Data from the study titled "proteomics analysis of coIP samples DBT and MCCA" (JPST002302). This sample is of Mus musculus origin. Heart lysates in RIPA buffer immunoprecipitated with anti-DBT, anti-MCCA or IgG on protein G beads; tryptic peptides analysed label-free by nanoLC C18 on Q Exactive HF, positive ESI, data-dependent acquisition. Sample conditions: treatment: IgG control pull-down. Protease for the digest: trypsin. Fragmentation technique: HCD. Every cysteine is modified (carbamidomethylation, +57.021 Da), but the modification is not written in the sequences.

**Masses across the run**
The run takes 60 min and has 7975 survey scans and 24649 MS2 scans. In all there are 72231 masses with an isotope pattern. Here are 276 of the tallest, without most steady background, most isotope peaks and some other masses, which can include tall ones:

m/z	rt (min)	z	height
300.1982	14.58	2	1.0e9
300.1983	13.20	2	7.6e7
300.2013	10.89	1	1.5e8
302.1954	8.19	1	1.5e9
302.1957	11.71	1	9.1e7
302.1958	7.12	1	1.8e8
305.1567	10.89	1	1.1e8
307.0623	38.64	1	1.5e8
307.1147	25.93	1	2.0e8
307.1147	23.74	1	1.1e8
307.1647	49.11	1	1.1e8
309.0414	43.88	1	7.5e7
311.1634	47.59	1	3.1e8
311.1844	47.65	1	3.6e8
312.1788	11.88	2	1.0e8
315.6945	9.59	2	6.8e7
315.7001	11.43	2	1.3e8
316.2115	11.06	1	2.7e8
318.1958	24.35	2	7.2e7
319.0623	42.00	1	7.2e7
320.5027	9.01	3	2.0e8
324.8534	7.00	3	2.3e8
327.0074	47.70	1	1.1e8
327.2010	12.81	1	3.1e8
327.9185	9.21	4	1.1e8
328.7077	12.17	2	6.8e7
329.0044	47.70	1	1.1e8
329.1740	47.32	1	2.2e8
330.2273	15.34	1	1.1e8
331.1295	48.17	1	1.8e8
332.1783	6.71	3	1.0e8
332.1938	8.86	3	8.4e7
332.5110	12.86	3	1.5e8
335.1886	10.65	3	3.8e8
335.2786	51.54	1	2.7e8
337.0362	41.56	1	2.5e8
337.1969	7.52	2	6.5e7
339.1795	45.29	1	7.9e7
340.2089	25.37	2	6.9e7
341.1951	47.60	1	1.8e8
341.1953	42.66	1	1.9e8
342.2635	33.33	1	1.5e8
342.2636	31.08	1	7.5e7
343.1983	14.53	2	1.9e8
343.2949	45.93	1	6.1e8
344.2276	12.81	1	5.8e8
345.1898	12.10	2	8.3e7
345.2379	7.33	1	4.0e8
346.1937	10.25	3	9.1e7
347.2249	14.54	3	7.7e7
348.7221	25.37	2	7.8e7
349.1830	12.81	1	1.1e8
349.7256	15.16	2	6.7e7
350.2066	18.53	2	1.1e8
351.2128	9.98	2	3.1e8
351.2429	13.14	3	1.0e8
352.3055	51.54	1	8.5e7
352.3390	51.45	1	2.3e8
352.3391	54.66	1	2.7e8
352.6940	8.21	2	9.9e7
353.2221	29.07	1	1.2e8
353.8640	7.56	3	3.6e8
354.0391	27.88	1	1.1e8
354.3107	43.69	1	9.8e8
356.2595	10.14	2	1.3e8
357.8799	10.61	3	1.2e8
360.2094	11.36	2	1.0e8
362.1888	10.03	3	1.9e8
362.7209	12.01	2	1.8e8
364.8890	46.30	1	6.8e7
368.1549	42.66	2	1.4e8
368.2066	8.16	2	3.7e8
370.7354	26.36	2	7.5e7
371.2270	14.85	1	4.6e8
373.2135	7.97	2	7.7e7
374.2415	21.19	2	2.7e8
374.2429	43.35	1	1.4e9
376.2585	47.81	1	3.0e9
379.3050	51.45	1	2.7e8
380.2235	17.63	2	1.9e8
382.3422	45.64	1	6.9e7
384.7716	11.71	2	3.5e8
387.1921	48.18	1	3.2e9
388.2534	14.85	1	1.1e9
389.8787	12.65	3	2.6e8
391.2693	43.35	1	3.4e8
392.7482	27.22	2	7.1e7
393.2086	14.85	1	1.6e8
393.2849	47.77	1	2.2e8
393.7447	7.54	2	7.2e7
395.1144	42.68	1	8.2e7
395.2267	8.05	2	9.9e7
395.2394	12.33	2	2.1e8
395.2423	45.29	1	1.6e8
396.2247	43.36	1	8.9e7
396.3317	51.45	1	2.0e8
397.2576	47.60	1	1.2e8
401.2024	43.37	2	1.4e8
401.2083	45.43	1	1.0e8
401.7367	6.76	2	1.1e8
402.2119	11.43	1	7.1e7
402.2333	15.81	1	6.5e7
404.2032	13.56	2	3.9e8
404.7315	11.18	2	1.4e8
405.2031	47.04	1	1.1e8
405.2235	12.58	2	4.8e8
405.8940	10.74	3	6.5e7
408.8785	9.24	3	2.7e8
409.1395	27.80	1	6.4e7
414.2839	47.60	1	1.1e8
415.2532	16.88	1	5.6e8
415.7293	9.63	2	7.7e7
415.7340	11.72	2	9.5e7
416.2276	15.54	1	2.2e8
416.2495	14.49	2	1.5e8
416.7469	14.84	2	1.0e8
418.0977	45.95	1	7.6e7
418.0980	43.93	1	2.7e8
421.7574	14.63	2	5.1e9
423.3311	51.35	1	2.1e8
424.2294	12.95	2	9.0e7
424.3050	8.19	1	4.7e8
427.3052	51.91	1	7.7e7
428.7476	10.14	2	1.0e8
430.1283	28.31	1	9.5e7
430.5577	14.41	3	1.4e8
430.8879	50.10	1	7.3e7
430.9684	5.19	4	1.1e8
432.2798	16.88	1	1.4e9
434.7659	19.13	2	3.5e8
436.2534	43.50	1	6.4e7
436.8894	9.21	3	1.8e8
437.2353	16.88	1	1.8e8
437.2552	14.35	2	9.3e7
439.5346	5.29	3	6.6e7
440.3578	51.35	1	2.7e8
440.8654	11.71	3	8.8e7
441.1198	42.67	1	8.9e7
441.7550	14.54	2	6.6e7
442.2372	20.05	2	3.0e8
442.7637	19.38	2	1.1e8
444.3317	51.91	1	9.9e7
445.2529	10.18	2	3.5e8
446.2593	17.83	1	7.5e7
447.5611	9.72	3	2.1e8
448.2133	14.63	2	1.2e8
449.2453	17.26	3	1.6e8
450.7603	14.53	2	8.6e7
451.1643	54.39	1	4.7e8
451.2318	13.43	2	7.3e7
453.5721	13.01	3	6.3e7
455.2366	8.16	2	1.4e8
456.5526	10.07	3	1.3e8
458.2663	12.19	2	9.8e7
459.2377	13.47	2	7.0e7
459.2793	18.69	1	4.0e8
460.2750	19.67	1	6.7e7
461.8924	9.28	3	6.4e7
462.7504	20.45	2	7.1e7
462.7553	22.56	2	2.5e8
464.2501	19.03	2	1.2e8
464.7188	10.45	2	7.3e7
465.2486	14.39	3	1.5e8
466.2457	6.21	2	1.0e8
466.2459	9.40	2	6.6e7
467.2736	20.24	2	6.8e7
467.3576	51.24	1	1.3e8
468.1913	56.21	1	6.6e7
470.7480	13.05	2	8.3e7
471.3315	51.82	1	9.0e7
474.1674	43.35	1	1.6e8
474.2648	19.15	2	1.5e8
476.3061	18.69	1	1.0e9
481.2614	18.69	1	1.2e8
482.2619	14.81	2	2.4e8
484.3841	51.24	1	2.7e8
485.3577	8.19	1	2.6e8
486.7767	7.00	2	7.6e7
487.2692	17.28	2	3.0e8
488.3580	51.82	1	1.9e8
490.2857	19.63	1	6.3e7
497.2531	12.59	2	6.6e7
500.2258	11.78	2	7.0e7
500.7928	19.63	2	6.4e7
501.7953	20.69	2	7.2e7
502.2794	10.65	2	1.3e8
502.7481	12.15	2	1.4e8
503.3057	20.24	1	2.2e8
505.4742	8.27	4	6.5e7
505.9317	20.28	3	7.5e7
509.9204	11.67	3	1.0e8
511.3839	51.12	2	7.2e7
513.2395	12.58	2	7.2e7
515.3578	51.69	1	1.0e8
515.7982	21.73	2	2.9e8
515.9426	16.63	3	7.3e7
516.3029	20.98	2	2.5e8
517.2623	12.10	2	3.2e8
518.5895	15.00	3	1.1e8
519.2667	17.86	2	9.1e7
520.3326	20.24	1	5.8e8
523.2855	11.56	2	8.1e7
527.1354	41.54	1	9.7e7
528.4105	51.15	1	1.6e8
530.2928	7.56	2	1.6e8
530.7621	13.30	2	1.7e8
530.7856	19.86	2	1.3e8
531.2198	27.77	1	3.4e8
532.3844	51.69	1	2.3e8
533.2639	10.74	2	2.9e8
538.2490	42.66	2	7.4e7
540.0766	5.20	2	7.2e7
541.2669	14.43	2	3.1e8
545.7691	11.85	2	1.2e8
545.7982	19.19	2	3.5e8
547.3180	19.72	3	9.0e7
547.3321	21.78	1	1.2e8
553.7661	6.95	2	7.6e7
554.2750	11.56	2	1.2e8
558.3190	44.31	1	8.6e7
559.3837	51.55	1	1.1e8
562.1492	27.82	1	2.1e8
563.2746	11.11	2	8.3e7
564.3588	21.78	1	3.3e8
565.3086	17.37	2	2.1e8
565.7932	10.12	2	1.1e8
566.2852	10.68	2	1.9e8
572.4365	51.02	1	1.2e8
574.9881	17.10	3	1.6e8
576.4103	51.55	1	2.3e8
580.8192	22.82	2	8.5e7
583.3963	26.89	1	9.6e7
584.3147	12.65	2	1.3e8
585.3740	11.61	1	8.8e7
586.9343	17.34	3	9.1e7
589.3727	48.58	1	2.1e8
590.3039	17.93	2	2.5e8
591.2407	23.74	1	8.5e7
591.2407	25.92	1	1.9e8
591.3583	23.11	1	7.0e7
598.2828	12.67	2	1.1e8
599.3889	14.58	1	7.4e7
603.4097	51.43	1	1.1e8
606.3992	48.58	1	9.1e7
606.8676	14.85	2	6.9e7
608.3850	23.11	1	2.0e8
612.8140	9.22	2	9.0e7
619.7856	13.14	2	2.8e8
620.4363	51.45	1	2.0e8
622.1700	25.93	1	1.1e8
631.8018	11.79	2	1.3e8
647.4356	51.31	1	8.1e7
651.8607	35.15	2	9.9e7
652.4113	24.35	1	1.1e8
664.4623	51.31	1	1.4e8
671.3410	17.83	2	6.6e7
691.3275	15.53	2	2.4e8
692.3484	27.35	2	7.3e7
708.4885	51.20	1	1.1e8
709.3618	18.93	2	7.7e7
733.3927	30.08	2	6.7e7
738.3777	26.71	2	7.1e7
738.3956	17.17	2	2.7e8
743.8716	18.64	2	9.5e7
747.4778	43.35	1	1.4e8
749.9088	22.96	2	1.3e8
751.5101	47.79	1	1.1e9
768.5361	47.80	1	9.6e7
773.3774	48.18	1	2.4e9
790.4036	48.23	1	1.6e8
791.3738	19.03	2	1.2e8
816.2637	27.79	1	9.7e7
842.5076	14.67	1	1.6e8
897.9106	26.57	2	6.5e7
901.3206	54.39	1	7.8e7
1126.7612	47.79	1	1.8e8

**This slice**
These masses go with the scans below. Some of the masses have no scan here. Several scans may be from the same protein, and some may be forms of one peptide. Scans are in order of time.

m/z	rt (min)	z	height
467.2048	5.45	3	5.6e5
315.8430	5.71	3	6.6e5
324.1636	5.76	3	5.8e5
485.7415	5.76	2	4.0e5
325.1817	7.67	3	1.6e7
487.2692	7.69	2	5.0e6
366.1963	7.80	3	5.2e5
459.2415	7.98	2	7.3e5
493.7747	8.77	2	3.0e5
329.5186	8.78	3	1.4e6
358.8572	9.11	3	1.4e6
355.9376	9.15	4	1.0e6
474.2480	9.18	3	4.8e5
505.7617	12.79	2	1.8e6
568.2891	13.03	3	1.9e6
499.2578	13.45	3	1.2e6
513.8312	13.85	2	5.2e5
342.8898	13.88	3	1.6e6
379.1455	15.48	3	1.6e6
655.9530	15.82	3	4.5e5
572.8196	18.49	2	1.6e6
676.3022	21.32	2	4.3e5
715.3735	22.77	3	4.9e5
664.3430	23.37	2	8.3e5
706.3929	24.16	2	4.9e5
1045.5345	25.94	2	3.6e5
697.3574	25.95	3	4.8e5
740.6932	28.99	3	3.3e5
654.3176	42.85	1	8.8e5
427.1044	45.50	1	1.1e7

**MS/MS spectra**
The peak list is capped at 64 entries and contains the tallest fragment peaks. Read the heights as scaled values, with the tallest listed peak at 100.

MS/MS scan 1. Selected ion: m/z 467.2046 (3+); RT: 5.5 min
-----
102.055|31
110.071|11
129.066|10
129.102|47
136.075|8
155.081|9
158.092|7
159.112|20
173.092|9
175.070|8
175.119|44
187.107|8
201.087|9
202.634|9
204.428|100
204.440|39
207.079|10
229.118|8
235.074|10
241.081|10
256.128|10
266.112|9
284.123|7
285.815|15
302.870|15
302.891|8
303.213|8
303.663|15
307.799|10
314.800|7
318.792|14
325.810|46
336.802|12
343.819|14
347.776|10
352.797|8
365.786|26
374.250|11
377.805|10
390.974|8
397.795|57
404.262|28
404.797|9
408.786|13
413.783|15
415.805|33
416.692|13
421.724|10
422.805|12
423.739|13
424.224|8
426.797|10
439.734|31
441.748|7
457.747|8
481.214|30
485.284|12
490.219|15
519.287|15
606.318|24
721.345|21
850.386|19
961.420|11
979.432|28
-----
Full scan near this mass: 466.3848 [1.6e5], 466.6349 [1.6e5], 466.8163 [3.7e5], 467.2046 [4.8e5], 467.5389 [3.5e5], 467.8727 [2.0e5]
Peptide call: M[Oxidation]SSVEEDSDTKR
Estimated probability: 99%
Source protein: Scaffold attachment factor B1 (Safb, D3YXK2)
Ions assigned:
- 102.055: immonium E
- 158.092: y1-NH3
- 175.119: y1
- 202.634: y3++
- 207.079: a2
- 235.074: b2
- 303.213: y2
- 303.663: y5++
- 404.262: y3
- 416.692: y7-H2O++
- 481.214: y8-H2O++
- 490.219: y8++
- 519.287: y4
- 606.318: y5
- 721.345: y6
- 850.386: y7
- 961.420: y8-H2O
- 979.432: y8

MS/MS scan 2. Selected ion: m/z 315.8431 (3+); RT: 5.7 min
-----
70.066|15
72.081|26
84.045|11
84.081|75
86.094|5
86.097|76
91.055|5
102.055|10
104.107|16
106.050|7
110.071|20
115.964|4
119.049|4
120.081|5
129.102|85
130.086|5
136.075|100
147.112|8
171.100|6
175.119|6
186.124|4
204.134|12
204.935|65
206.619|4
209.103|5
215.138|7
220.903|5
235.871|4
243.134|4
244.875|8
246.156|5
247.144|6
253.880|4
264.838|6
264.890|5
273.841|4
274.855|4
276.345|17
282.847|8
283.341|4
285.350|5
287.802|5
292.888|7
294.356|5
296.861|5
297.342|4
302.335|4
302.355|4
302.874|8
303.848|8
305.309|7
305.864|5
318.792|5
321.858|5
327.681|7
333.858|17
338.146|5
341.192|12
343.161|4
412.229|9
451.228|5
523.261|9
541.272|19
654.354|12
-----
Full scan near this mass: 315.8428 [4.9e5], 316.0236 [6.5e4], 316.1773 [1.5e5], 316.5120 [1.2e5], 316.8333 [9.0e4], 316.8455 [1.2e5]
Peptide call: YKIEAHGK
Estimated probability: 99%
Source protein: Titin (Ttn, A2ASS6)
Ions assigned:
- 84.045: immonium E-H2O
- 84.081: immonium K-NH3
- 86.097: immonium L/I
- 102.055: immonium E
- 110.071: immonium H
- 129.102: y1-H2O
- 130.086: y1-NH3
- 136.075: immonium Y
- 147.112: y1
- 171.100: y3++
- 186.124: y2-H2O
- 204.134: y2
- 206.619: y4++
- 327.681: y6++
- 338.146: int(EAH)
- 341.192: y3
- 412.229: y4
- 451.228: int(IEAH)
- 523.261: y5-H2O
- 541.272: y5
- 654.354: y6

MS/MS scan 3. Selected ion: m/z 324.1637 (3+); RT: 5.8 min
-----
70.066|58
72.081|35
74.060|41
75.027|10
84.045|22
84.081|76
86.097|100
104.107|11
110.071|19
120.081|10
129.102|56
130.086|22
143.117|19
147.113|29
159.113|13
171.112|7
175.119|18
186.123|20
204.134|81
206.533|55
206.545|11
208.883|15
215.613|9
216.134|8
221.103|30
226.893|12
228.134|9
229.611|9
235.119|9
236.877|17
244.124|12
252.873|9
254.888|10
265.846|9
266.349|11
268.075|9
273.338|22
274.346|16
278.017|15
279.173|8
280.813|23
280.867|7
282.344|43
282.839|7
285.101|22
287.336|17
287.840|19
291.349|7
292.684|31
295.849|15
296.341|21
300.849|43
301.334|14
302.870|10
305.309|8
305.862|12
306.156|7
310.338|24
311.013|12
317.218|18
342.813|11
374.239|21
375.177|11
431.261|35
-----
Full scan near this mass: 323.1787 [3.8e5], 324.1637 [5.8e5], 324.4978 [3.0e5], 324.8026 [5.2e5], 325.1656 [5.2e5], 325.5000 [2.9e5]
Peptide call: M[Oxidation]HPGTGGLGK
Estimated probability: 99%
Source protein: Coiled-coil domain-containing protein 141 (Ccdc141, E9Q8Q6)
Ions assigned:
- 70.066: immonium P
- 74.060: y1++
- 84.081: immonium K-NH3
- 86.097: immonium L/I
- 110.071: immonium H
- 129.102: y1-H2O
- 130.086: y1-NH3
- 147.113: y1
- 159.113: y3++
- 186.123: y2-H2O
- 204.134: y2
- 216.134: y5++
- 221.103: b2-CH4SO
- 228.134: int(GGL)
- 285.101: b2
- 317.218: y3
- 374.239: y4
- 375.177: b8-H2O++
- 431.261: y5

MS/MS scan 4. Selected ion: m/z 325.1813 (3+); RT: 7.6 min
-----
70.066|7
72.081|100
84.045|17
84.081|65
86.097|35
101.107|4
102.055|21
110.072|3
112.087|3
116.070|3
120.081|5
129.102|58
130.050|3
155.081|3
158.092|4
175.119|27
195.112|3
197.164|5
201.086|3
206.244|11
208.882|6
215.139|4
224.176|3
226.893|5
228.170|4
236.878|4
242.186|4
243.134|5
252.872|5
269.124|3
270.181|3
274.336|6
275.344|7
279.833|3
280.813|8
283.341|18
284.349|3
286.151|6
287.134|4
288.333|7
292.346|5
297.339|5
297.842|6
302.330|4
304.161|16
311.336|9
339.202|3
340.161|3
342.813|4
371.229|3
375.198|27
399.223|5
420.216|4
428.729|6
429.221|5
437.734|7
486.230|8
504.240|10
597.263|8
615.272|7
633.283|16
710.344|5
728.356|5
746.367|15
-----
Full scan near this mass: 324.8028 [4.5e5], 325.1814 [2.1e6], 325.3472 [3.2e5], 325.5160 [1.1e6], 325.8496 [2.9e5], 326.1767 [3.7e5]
Peptide call: KVEIEAER
Estimated probability: 98%
Source protein: Chromodomain-helicase-DNA-binding protein 7 (Chd7, A2AJK6)
Ions assigned:
- 72.081: immonium V
- 84.045: immonium E-H2O
- 84.081: immonium K-NH3
- 86.097: immonium L/I
- 101.107: a1
- 102.055: immonium E
- 112.087: immonium R-NH3
- 158.092: y1-NH3
- 175.119: y1
- 228.170: b2
- 286.151: y2-H2O
- 287.134: y2-NH3
- 304.161: y2
- 339.202: b3-H2O
- 375.198: y3
- 486.230: y4-H2O
- 504.240: y4
- 728.356: y6-H2O
- 746.367: y6

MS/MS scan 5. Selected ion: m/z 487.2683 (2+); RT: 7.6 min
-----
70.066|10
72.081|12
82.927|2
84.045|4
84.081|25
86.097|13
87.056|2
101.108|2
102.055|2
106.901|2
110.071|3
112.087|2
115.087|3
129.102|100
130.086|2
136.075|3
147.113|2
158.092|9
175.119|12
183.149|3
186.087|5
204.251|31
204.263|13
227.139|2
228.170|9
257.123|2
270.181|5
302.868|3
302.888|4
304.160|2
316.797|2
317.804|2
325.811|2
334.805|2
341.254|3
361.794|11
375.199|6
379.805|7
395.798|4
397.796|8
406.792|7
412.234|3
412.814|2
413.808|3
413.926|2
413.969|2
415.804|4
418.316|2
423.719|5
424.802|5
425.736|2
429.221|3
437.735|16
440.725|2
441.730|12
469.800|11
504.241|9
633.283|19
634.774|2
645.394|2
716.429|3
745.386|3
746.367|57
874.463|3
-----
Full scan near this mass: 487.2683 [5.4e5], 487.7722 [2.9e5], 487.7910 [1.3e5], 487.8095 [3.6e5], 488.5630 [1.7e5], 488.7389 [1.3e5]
Same neutral mass as scan 4, at another charge and at about the same time. Recurring here: that scan's b2, y1, y2, y3, y4 and y6.
Peptide call: KVEIEAER
Estimated probability: 65%
Alternative assignments: KVIEEAER (30%)
The peaks leave doubt about the order of one residue pair.
Source protein: Chromodomain-helicase-DNA-binding protein 7 (Chd7, A2AJK6), if the peptide is right
Ions assigned (first sequence):
- 72.081: immonium V
- 84.045: immonium E-H2O
- 84.081: immonium K-NH3
- 86.097: immonium L/I
- 101.108: a1
- 102.055: immonium E
- 112.087: immonium R-NH3
- 158.092: y1-NH3
- 175.119: y1
- 227.139: b4-NH3++
- 228.170: b2
- 304.160: y2
- 375.199: y3
- 504.241: y4
- 746.367: y6

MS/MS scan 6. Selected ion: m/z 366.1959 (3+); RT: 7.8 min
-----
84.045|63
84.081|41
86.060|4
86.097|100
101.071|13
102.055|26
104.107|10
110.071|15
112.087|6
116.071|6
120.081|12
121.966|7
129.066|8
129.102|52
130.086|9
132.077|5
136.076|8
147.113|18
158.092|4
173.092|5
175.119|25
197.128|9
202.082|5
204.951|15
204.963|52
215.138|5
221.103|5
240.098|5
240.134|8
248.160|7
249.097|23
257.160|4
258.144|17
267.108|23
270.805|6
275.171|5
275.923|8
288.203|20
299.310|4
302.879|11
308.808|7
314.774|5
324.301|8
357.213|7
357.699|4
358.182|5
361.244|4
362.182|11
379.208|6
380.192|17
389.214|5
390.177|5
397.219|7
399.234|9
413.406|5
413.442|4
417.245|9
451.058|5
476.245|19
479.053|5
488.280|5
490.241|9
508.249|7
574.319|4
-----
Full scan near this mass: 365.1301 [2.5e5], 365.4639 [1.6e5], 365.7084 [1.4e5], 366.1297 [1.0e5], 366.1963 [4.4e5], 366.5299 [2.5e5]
Peptide call: EHLQLSNQK
Estimated probability: 99%
Source protein: Coiled-coil domain-containing protein 141 (Ccdc141, E9Q8Q6)
Ions assigned:
- 84.045: immonium E-H2O
- 84.081: immonium K-NH3
- 86.097: immonium L/I
- 101.071: immonium Q
- 102.055: a1
- 110.071: immonium H
- 129.102: y1-H2O
- 130.086: y1-NH3
- 147.113: y1
- 249.097: b2-H2O
- 257.160: y2-H2O
- 258.144: y2-NH3
- 267.108: b2
- 275.171: y2
- 362.182: b3-H2O
- 379.208: int(HLQ)
- 380.192: b3
- 389.214: y3
- 476.245: y4
- 490.241: b4-H2O
- 508.249: b4

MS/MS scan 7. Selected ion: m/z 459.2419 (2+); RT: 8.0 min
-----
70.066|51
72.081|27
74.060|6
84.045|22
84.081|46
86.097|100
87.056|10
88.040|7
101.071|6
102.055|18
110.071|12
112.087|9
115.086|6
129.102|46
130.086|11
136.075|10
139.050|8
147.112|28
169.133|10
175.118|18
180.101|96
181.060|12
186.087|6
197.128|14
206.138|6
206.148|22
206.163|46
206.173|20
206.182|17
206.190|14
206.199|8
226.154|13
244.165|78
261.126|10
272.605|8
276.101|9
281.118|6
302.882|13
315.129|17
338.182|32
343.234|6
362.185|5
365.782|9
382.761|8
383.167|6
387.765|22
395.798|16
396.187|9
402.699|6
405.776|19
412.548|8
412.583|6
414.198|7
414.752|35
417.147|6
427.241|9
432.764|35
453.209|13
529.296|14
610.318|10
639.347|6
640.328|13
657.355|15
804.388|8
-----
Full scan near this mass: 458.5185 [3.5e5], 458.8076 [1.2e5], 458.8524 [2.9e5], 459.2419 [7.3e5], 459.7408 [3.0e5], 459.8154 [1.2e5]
Peptide call: LM[Oxidation]QGEVPK
Estimated probability: 99%
Source protein: Coiled-coil domain-containing protein 141 (Ccdc141, E9Q8Q6)
Ions assigned:
- 70.066: immonium P
- 72.081: immonium V
- 84.045: immonium E-H2O
- 84.081: immonium K-NH3
- 86.097: immonium L/I
- 101.071: immonium Q
- 102.055: immonium E
- 129.102: y1-H2O
- 130.086: y1-NH3
- 147.112: y1
- 197.128: b2-CH4SO
- 226.154: y2-H2O
- 244.165: y2
- 261.126: b2
- 315.129: int(QGE)
- 343.234: y3
- 402.699: y7++
- 414.198: int(QGEV)
- 427.241: parent-CH4SO++
- 529.296: y5
- 610.318: b6-CH4SO
- 639.347: y6-H2O
- 640.328: y6-NH3
- 657.355: y6
- 804.388: y7

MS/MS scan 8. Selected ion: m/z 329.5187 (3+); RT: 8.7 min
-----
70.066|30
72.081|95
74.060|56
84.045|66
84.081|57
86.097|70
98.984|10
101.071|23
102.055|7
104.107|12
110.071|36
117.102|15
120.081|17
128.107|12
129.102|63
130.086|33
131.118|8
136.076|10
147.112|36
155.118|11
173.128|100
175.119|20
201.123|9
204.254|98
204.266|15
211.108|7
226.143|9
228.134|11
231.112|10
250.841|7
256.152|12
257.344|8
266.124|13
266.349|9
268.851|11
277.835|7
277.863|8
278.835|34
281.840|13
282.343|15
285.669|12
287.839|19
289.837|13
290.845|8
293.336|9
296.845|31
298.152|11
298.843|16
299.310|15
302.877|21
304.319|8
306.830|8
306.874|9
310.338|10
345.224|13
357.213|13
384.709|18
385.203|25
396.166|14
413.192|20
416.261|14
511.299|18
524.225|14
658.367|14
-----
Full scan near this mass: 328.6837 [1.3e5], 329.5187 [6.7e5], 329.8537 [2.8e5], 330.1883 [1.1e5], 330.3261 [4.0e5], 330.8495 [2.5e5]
Peptide call: TVQFHQVK
Estimated probability: 95%
Source protein: Coiled-coil domain-containing protein 141 (Ccdc141, E9Q8Q6)
Ions assigned:
- 72.081: immonium V
- 74.060: y1++
- 84.045: immonium Q-NH3
- 84.081: immonium K-NH3
- 101.071: immonium Q
- 110.071: immonium H
- 120.081: immonium F
- 129.102: y1-H2O
- 130.086: y1-NH3
- 147.112: y1
- 173.128: a2
- 201.123: b2
- 256.152: y4++
- 298.152: b5-H2O++
- 357.213: y3-NH3
- 385.203: y6-NH3++
- 413.192: int(QFH)
- 511.299: y4
- 658.367: y5

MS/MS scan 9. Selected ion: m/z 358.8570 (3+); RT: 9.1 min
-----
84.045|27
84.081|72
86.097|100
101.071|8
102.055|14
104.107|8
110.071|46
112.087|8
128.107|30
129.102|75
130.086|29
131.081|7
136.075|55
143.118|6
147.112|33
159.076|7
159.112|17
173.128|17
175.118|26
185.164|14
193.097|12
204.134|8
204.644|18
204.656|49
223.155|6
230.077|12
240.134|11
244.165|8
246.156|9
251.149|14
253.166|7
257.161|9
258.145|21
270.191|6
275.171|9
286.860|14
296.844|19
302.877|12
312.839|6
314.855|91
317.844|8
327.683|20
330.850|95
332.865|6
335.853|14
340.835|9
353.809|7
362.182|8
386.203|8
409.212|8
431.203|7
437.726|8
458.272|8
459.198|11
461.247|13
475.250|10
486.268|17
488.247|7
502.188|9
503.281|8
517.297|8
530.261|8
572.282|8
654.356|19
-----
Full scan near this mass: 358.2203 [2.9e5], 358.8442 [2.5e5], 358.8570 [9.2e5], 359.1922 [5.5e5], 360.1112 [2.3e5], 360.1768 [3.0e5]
Peptide call: VTGYHLEQK
Estimated probability: 99%
Source protein: Titin (Ttn, A2ASS6)
Ions assigned:
- 84.045: immonium E-H2O
- 84.081: immonium K-NH3
- 86.097: immonium L/I
- 101.071: immonium Q
- 102.055: immonium E
- 110.071: immonium H
- 129.102: y1-H2O
- 130.086: y1-NH3
- 136.075: immonium Y
- 147.112: y1
- 173.128: a2
- 240.134: b3-H2O
- 257.161: y2-H2O
- 258.145: b3
- 275.171: y2
- 327.683: y5++
- 386.203: y3-H2O
- 409.212: y6++
- 437.726: y7++
- 459.198: int(TGYH)
- 488.247: y8++
- 517.297: y4
- 654.356: y5

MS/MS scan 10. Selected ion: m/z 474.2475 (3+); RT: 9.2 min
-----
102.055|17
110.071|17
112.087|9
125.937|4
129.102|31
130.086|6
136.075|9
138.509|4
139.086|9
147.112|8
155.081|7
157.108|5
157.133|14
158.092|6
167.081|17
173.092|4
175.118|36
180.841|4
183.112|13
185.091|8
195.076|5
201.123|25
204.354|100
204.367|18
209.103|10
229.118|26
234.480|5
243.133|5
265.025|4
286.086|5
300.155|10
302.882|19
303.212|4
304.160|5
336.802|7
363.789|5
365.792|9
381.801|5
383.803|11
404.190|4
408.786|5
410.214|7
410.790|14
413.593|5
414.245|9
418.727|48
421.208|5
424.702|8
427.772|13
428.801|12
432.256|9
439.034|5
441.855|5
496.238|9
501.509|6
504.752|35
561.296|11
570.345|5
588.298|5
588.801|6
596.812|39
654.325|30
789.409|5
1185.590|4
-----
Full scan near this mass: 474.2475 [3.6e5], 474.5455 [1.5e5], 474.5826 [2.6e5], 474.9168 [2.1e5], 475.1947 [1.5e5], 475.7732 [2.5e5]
Peptide call: LDAIGDHERPAAR
Estimated probability: 99%
Source protein: Xin actin-binding repeat-containing protein 1 (Xirp1, O70373)
Ions assigned:
- 102.055: immonium E
- 110.071: immonium H
- 112.087: immonium R-NH3
- 157.108: y1-H2O
- 158.092: y1-NH3
- 175.118: y1
- 201.123: a2
- 229.118: b2
- 300.155: b3
- 410.214: y7-NH3++
- 414.245: y4
- 418.727: y7++
- 496.238: y9-NH3++
- 504.752: y9++
- 561.296: y10++
- 570.345: y5
- 588.298: b11++
- 588.801: b11++ isotope
- 596.812: y11++
- 654.325: y12++

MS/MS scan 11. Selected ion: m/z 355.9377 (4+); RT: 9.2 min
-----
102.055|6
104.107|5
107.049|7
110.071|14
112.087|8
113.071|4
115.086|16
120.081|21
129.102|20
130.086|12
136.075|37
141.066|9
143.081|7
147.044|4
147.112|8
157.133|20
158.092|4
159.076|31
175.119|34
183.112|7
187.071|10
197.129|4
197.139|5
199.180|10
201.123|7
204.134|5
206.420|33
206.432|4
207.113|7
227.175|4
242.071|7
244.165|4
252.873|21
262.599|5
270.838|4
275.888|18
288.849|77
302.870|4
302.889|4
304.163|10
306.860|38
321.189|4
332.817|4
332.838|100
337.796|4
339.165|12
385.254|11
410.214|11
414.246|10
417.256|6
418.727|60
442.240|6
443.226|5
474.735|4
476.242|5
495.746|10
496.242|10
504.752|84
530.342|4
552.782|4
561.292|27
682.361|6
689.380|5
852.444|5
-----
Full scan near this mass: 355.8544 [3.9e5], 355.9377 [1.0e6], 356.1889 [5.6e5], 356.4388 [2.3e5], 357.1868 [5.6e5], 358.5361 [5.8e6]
Same neutral mass as scan 10, at another charge and at about the same time. The peaks in common include scan 10's y1, y4, y7++, y9++ and y10++.
Peptide call: LDAIGDHERPAAR
Estimated probability: 99%
Source protein: Xin actin-binding repeat-containing protein 1 (Xirp1, O70373)
Ions assigned:
- 102.055: immonium E
- 110.071: immonium H
- 112.087: immonium R-NH3
- 158.092: y1-NH3
- 175.119: y1
- 201.123: a2
- 410.214: y7-NH3++
- 414.246: y4
- 418.727: y7++
- 476.242: y8++
- 495.746: y9-H2O++
- 496.242: y9-NH3++
- 504.752: y9++
- 561.292: y10++
- 682.361: y6-NH3

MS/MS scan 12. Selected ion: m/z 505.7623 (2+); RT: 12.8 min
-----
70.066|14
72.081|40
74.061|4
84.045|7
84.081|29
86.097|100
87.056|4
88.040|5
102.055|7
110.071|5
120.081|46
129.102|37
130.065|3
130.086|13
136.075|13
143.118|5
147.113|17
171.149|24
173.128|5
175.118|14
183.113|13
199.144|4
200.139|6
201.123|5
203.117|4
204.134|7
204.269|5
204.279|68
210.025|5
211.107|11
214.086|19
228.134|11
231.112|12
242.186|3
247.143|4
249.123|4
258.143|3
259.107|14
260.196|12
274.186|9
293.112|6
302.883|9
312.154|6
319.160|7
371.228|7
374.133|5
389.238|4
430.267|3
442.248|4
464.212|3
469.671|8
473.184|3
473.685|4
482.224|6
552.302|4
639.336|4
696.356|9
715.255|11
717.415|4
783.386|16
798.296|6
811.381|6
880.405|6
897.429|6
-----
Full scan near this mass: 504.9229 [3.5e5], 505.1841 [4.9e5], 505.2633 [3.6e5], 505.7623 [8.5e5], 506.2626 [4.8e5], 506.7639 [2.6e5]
Peptide call: LNSGSYELK
Estimated probability: 99%
Source protein: Titin (Ttn, A2ASS6)
Ions assigned:
- 84.045: immonium E-H2O
- 84.081: immonium K-NH3
- 86.097: immonium L/I
- 87.056: immonium N
- 102.055: immonium E
- 129.102: y1-H2O
- 130.086: y1-NH3
- 136.075: immonium Y
- 147.113: y1
- 200.139: a2
- 211.107: b2-NH3
- 228.134: b2
- 242.186: y2-H2O
- 260.196: y2
- 371.228: y3-H2O
- 389.238: y3
- 552.302: y4
- 639.336: y5
- 696.356: y6
- 783.386: y7
- 880.405: y8-NH3
- 897.429: y8

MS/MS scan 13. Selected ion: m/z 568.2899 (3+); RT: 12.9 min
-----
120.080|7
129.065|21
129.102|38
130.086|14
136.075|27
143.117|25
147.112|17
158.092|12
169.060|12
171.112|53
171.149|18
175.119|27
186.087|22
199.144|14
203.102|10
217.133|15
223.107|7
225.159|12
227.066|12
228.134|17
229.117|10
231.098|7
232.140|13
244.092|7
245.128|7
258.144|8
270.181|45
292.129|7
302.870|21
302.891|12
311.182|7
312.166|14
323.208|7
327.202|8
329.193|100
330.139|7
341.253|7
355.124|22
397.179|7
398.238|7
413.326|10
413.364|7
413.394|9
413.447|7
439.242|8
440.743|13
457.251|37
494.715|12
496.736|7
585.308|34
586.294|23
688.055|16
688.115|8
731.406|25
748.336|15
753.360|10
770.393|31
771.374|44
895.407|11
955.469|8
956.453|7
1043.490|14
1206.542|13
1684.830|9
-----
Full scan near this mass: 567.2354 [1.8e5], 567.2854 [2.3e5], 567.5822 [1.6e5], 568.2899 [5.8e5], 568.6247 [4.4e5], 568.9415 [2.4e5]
Peptide call: VAVVQYSGQGQQ[Deamidated]QPGR
Estimated probability: 45%
Alternative assignments: VAVVQYSGQGQ[Deamidated]QQPGR (35%); VAVVQYSGQ[Deamidated]GQQQPGR (15%)
The site of the modification is ambiguous.
Source protein: Collagen alpha-1(VI) chain (Col6a1, Q04857)
Ions assigned (first sequence):
- 136.075: immonium Y
- 143.117: a2
- 158.092: y1-NH3
- 171.112: b2
- 171.149: int(VV-CO)
- 175.119: y1
- 186.087: int(GQ)
- 199.144: int(VV)
- 228.134: int(VQ)
- 232.140: y2
- 270.181: b3
- 292.129: int(QY)
- 311.182: y3-H2O
- 312.166: y3-NH3
- 327.202: int(VVQ)
- 329.193: y3
- 330.139: int(SGQG)
- 398.238: int(AVVQ)
- 439.242: y4-H2O
- 457.251: y4
- 586.294: y5
- 771.374: y7
- 956.453: y9
- 1043.490: y10
- 1206.542: y11

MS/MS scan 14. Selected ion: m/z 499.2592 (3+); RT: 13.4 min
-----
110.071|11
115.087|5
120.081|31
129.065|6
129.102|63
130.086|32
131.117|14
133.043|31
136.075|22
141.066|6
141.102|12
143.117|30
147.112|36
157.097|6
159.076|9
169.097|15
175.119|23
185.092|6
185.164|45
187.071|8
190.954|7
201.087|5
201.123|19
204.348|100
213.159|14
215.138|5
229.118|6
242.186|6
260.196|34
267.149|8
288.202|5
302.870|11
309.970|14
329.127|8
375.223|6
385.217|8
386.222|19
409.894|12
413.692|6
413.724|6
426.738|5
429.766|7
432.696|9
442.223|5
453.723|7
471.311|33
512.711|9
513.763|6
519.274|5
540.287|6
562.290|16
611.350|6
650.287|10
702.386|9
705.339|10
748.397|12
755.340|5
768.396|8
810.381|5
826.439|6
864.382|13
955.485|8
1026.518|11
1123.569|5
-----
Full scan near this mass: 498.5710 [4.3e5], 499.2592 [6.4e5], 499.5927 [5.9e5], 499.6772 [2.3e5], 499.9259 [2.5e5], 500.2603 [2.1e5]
Peptide call: VLCPAETNHVDIK
Estimated probability: 99%
Source protein: von Willebrand factor A domain-containing protein 8 (Vwa8, Q8CC88)
Ions assigned:
- 110.071: immonium H
- 129.102: y1-H2O
- 130.086: y1-NH3
- 133.043: immonium C(cam)
- 147.112: y1
- 185.164: a2
- 213.159: b2
- 242.186: y2-H2O
- 260.196: y2
- 329.127: int(CPA)
- 375.223: y3
- 413.724: y7++
- 513.763: y9++
- 562.290: y10++
- 611.350: y5
- 650.287: int(PAETNH)
- 826.439: y7
- 955.485: y8
- 1026.518: y9
- 1123.569: y10

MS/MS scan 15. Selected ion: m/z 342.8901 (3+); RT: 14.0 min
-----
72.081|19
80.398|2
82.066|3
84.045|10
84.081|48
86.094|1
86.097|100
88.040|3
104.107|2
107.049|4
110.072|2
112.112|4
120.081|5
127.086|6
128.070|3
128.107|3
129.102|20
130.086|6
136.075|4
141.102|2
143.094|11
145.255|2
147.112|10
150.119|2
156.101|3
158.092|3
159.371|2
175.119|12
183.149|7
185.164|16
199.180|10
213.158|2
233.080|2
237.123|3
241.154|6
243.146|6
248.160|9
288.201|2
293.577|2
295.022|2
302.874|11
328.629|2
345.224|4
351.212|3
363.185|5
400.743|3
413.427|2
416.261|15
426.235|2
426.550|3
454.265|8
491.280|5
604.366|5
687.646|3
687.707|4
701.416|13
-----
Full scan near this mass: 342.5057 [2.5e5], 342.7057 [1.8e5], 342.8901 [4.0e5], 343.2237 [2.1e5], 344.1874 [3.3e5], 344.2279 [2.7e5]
Peptide call: IIVPLKDTK
Estimated probability: 99%
Source protein: Titin (Ttn, A2ASS6)
Ions assigned:
- 72.081: immonium V
- 84.081: immonium K-NH3
- 86.097: immonium L/I
- 88.040: immonium D
- 129.102: y1-H2O
- 130.086: y1-NH3
- 147.112: y1
- 185.164: int(IV-CO)
- 199.180: a2
- 213.158: int(IV)
- 248.160: y2
- 351.212: y6++
- 363.185: y3
- 400.743: y7++
- 454.265: int(PLKD)
- 491.280: y4
- 604.366: y5
- 701.416: y6

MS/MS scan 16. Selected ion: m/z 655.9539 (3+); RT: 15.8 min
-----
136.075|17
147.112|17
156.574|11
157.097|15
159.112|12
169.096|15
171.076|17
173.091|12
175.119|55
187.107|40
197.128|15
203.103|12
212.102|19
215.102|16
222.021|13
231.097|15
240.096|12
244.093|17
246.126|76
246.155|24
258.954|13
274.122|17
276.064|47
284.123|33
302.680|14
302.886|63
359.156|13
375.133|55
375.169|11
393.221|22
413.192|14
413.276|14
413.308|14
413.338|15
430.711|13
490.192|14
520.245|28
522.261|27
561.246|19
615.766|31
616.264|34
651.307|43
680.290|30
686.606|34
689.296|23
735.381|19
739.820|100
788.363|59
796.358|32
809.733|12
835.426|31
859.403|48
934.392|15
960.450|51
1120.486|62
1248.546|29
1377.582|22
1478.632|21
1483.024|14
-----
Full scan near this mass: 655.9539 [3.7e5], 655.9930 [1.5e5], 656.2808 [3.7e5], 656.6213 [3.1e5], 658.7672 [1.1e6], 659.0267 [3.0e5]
Peptide call: VDCLTEQCTAHEEFAR
Estimated probability: 99%
Source protein: Coiled-coil domain-containing protein 141 (Ccdc141, E9Q8Q6)
Ions assigned:
- 173.091: int(TA)
- 175.119: y1
- 187.107: a2
- 203.103: int(TE-CO)
- 215.102: b2
- 231.097: int(TE)
- 246.126: int(CL-CO)
- 246.155: y2
- 274.122: int(CL)
- 276.064: int(DC)
- 359.156: int(TEQ)
- 375.133: b3
- 375.169: int(CLT)
- 393.221: y3
- 490.192: int(DCLT)
- 522.261: y4
- 615.766: y10-H2O++
- 616.264: y10-NH3++
- 651.307: y5
- 680.290: y11-H2O++
- 689.296: y11++
- 739.820: y12++
- 788.363: y6
- 796.358: y13++
- 859.403: y7
- 960.450: y8
- 1120.486: y9
- 1248.546: y10
- 1377.582: y11
- 1478.632: y12

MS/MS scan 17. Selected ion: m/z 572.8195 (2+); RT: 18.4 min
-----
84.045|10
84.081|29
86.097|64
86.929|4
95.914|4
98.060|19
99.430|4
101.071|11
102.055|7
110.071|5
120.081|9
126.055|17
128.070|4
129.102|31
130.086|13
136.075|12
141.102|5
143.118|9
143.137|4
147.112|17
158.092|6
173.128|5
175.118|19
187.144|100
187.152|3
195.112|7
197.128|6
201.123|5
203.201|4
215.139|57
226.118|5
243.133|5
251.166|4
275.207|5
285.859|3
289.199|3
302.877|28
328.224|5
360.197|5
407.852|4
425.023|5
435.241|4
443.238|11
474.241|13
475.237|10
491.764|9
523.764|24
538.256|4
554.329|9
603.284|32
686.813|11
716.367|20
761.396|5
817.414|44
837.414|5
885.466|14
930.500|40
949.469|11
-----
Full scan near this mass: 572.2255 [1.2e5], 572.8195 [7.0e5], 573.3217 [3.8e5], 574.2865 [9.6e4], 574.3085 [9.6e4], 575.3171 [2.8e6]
Peptide call: TLLTIENANR
Estimated probability: 99%
Source protein: Titin (Ttn, A2ASS6)
Ions assigned:
- 84.045: immonium E-H2O
- 86.097: immonium L/I
- 102.055: immonium E
- 158.092: y1-NH3
- 175.118: y1
- 187.144: a2
- 197.128: b2-H2O
- 215.139: b2
- 243.133: int(IE)
- 328.224: b3
- 360.197: y3
- 474.241: y4
- 603.284: y5
- 716.367: y6
- 817.414: y7
- 930.500: y8

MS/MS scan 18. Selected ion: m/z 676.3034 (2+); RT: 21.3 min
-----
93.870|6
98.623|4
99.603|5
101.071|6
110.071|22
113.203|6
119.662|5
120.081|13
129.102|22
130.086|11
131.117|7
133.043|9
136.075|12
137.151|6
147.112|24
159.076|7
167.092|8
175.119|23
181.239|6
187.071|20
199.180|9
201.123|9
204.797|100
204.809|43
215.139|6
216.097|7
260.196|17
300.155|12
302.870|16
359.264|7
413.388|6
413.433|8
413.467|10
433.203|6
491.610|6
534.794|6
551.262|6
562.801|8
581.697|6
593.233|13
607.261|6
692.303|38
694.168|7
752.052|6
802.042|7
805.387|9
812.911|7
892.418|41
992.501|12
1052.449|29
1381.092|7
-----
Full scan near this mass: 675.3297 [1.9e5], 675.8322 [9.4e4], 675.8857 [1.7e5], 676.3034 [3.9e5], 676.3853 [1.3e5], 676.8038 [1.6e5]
Peptide call: DALCSIVCEER
Estimated probability: 99%
Source protein: Titin (Ttn, A2ASS6)
Ions assigned:
- 133.043: immonium C(cam)
- 159.076: a2
- 175.119: y1
- 187.071: b2
- 300.155: b3
- 433.203: y3
- 593.233: y4
- 692.303: y5
- 805.387: y6
- 892.418: y7
- 1052.449: y8

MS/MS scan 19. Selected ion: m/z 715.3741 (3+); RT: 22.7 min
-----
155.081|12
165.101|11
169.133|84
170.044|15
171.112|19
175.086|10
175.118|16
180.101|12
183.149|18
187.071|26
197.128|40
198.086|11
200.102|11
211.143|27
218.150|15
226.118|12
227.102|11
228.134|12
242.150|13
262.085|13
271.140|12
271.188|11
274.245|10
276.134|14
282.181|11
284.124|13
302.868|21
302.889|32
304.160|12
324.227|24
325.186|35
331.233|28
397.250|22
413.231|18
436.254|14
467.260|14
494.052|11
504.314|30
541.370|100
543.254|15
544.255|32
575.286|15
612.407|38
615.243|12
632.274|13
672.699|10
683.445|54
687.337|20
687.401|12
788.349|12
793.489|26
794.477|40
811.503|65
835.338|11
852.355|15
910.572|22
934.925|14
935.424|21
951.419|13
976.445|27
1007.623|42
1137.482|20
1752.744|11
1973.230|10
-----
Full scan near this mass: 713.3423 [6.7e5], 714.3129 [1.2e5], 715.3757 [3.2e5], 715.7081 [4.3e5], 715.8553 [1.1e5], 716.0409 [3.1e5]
Peptide call: VAAENM[Oxidation]YGVGEPVQAAPIIAK
Estimated probability: 99%
Source protein: Titin (Ttn, A2ASS6)
Ions assigned:
- 169.133: int(PV-CO)
- 171.112: b2
- 183.149: int(PI-CO)
- 187.071: int(GE)
- 197.128: int(PV)
- 200.102: int(QA)
- 211.143: int(PI)
- 218.150: y2
- 227.102: int(EP)
- 228.134: int(VQ)
- 242.150: b3
- 262.085: int(NM[Oxidation])
- 271.140: int(QAA)
- 271.188: y5++
- 282.181: int(API)
- 284.124: int(GEP)
- 324.227: int(PII)
- 325.186: int(PVQ)
- 331.233: y3
- 467.260: int(PVQAA)
- 504.314: y10++
- 541.370: y5
- 612.407: y6
- 615.243: b6-NH3
- 632.274: b6
- 683.445: y7
- 794.477: y8-NH3
- 811.503: y8
- 852.355: b8
- 910.572: y9
- 951.419: b9
- 1007.623: y10
- 1137.482: b11

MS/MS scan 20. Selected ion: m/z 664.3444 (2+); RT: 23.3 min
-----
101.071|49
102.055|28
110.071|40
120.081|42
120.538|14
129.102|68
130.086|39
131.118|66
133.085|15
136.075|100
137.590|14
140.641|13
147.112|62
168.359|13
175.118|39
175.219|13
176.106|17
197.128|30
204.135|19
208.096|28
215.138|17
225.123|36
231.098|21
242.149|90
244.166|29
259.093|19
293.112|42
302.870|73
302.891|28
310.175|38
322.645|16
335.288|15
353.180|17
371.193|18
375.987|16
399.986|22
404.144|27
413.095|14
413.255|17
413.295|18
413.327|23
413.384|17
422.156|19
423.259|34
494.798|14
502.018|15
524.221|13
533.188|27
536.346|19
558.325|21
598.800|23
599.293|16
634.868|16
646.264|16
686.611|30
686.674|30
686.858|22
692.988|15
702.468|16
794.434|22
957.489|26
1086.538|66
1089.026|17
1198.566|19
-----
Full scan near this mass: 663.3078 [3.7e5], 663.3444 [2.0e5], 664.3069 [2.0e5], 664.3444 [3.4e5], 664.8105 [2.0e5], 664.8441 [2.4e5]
Peptide call: IQEYEEILYK
Estimated probability: 99%
Source protein: Coiled-coil domain-containing protein 141 (Ccdc141, E9Q8Q6)
Ions assigned:
- 101.071: immonium Q
- 102.055: immonium E
- 129.102: y1-H2O
- 130.086: y1-NH3
- 136.075: immonium Y
- 147.112: y1
- 225.123: b2-NH3
- 242.149: b2
- 310.175: y2
- 353.180: b3-H2O
- 371.193: b3
- 404.144: int(EYE-H2O)
- 422.156: int(EYE)
- 423.259: y3
- 536.346: y4
- 598.800: y9-H2O++
- 646.264: b5-NH3
- 794.434: y6
- 957.489: y7
- 1086.538: y8

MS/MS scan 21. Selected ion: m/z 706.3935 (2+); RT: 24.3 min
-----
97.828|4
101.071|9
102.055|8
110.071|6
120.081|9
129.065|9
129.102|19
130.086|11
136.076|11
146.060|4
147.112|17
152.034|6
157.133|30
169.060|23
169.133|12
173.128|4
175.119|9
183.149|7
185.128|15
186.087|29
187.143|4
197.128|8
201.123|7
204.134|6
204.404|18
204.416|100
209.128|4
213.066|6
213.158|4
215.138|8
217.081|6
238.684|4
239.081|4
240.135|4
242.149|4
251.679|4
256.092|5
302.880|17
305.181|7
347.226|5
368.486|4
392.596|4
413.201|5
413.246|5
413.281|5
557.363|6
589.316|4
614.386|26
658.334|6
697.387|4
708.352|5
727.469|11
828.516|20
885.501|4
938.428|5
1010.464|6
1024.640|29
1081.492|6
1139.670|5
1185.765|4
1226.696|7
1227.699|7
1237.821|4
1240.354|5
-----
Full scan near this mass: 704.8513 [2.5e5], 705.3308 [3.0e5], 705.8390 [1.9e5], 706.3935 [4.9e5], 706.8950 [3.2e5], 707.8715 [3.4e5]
Peptide call: GQSDPVTIGPLTVK
Estimated probability: 99%
Source protein: Titin (Ttn, A2ASS6)
Ions assigned:
- 101.071: immonium Q
- 129.102: y1-H2O
- 130.086: y1-NH3
- 147.112: y1
- 169.060: b2-NH3
- 186.087: b2
- 256.092: b3-NH3
- 347.226: y3
- 413.201: int(DPVT)
- 557.363: y5
- 614.386: y6
- 697.387: parent-H2O++
- 727.469: y7
- 828.516: y8
- 1024.640: y10
- 1139.670: y11
- 1226.696: y12
- 1227.699: y12 isotope

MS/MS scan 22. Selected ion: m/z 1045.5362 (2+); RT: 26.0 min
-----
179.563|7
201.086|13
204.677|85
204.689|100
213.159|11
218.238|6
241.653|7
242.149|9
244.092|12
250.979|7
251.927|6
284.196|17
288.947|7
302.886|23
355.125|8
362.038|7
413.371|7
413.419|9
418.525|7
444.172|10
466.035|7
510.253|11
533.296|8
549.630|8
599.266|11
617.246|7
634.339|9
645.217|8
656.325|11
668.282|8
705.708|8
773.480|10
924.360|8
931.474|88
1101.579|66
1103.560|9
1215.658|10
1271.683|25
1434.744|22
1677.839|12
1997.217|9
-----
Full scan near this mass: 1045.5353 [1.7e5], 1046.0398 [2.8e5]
Peptide call: VLAENEYGIGLPAETAESVK
Estimated probability: 90%
Source protein: Titin (Ttn, A2ASS6)
Ions assigned:
- 213.159: b2
- 284.196: b3
- 444.172: int(AENE)
- 510.253: b5-NH3
- 533.296: y5
- 599.266: int(PAETAE)
- 634.339: y6
- 656.325: b6
- 931.474: y9
- 1101.579: y11
- 1271.683: y13
- 1434.744: y14
- 1677.839: y16

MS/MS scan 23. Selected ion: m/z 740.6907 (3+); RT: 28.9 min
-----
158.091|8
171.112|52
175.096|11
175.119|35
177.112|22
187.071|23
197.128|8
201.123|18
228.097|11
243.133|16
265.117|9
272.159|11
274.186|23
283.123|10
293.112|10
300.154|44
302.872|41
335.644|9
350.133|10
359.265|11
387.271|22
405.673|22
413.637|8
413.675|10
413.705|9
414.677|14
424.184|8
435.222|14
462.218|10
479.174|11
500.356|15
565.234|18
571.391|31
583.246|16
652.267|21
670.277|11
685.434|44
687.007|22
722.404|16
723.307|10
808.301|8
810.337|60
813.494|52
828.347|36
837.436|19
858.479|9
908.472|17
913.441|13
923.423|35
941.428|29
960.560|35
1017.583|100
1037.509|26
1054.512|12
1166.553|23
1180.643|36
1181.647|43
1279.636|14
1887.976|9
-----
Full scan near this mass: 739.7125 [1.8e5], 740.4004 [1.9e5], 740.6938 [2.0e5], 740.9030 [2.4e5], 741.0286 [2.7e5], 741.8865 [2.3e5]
Peptide call: HGETSASASLLEEADYEALVK
Estimated probability: 99%
Source protein: Titin (Ttn, A2ASS6)
Ions assigned:
- 272.159: int(ASL)
- 283.123: b6-H2O++
- 335.644: b7++
- 350.133: int(ADY)
- 359.265: y3
- 405.673: b9-H2O++
- 414.677: b9++
- 462.218: b10-H2O++
- 479.174: int(EADY)
- 565.234: b6-H2O
- 583.246: b6
- 652.267: b7-H2O
- 670.277: b7
- 722.404: y6
- 723.307: b8-H2O
- 810.337: b9-H2O
- 828.347: b9
- 837.436: y7
- 908.472: y8
- 913.441: a10
- 923.423: b10-H2O
- 941.428: b10
- 1037.509: y9
- 1054.512: b11
- 1166.553: y10
- 1279.636: y11
Apparently also in the isolation window: LGEYGFQNAILVR [z=2] - b2 171.112, y1 175.119, y2 274.186, b3 300.154, y3 387.271, y4 500.356, y5 571.391, y6 685.434, y7 813.494, y8 960.560, y9 1017.583, y10 1180.643

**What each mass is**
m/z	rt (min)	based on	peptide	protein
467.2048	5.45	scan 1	M[Oxidation]SSVEEDSDTKR	Safb
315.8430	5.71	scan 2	YKIEAHGK	Ttn
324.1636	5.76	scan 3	M[Oxidation]HPGTGGLGK	Ccdc141
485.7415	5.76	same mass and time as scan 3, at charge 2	M[Oxidation]HPGTGGLGK	Ccdc141
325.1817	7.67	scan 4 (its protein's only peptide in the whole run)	KVEIEAER	Chd7 (rests on one peptide)
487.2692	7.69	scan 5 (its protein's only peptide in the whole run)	KVEIEAER (uncertain)	Chd7, if the peptide is right (rests on one peptide)
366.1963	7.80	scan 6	EHLQLSNQK	Ccdc141
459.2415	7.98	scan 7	LM[Oxidation]QGEVPK	Ccdc141
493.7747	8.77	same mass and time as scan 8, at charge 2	TVQFHQVK	Ccdc141
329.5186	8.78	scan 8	TVQFHQVK	Ccdc141
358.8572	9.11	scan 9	VTGYHLEQK	Ttn
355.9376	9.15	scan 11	LDAIGDHERPAAR	Xirp1
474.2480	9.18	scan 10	LDAIGDHERPAAR	Xirp1
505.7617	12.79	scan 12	LNSGSYELK	Ttn
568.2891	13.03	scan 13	VAVVQYSGQGQQ[Deamidated]QPGR (site uncertain)	Col6a1
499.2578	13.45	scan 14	VLCPAETNHVDIK	Vwa8
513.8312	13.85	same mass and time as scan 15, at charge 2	IIVPLKDTK	Ttn
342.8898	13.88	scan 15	IIVPLKDTK	Ttn
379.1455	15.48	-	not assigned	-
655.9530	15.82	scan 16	VDCLTEQCTAHEEFAR	Ccdc141
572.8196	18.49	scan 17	TLLTIENANR	Ttn
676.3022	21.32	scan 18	DALCSIVCEER	Ttn
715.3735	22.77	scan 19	VAAENM[Oxidation]YGVGEPVQAAPIIAK	Ttn
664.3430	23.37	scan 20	IQEYEEILYK	Ccdc141
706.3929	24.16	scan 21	GQSDPVTIGPLTVK	Ttn
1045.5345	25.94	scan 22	VLAENEYGIGLPAETAESVK	Ttn
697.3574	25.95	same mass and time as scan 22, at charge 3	VLAENEYGIGLPAETAESVK	Ttn
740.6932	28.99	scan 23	HGETSASASLLEEADYEALVK	Ttn
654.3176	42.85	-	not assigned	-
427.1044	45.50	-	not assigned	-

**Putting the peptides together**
- Scans 2, 9, 12, 15, 17, 18, 19, 21, 22 and 23: 10 peptides of Titin (Ttn, A2ASS6). These scans cover residues 1164-1184, 2584-2591, 4139-4149, 14431-14439, 15646-15666, 23814-23833, 26325-26333, 28029-28038, 28727-28735 and 29331-29344 of its 35213 residues.
- Scans 3, 6, 7, 8, 16 and 20: 6 peptides of Coiled-coil domain-containing protein 141 (Ccdc141, E9Q8Q6). These scans cover residues 325-333, 439-454, 779-796, 1118-1125 and 1253-1262 of its 1531 residues.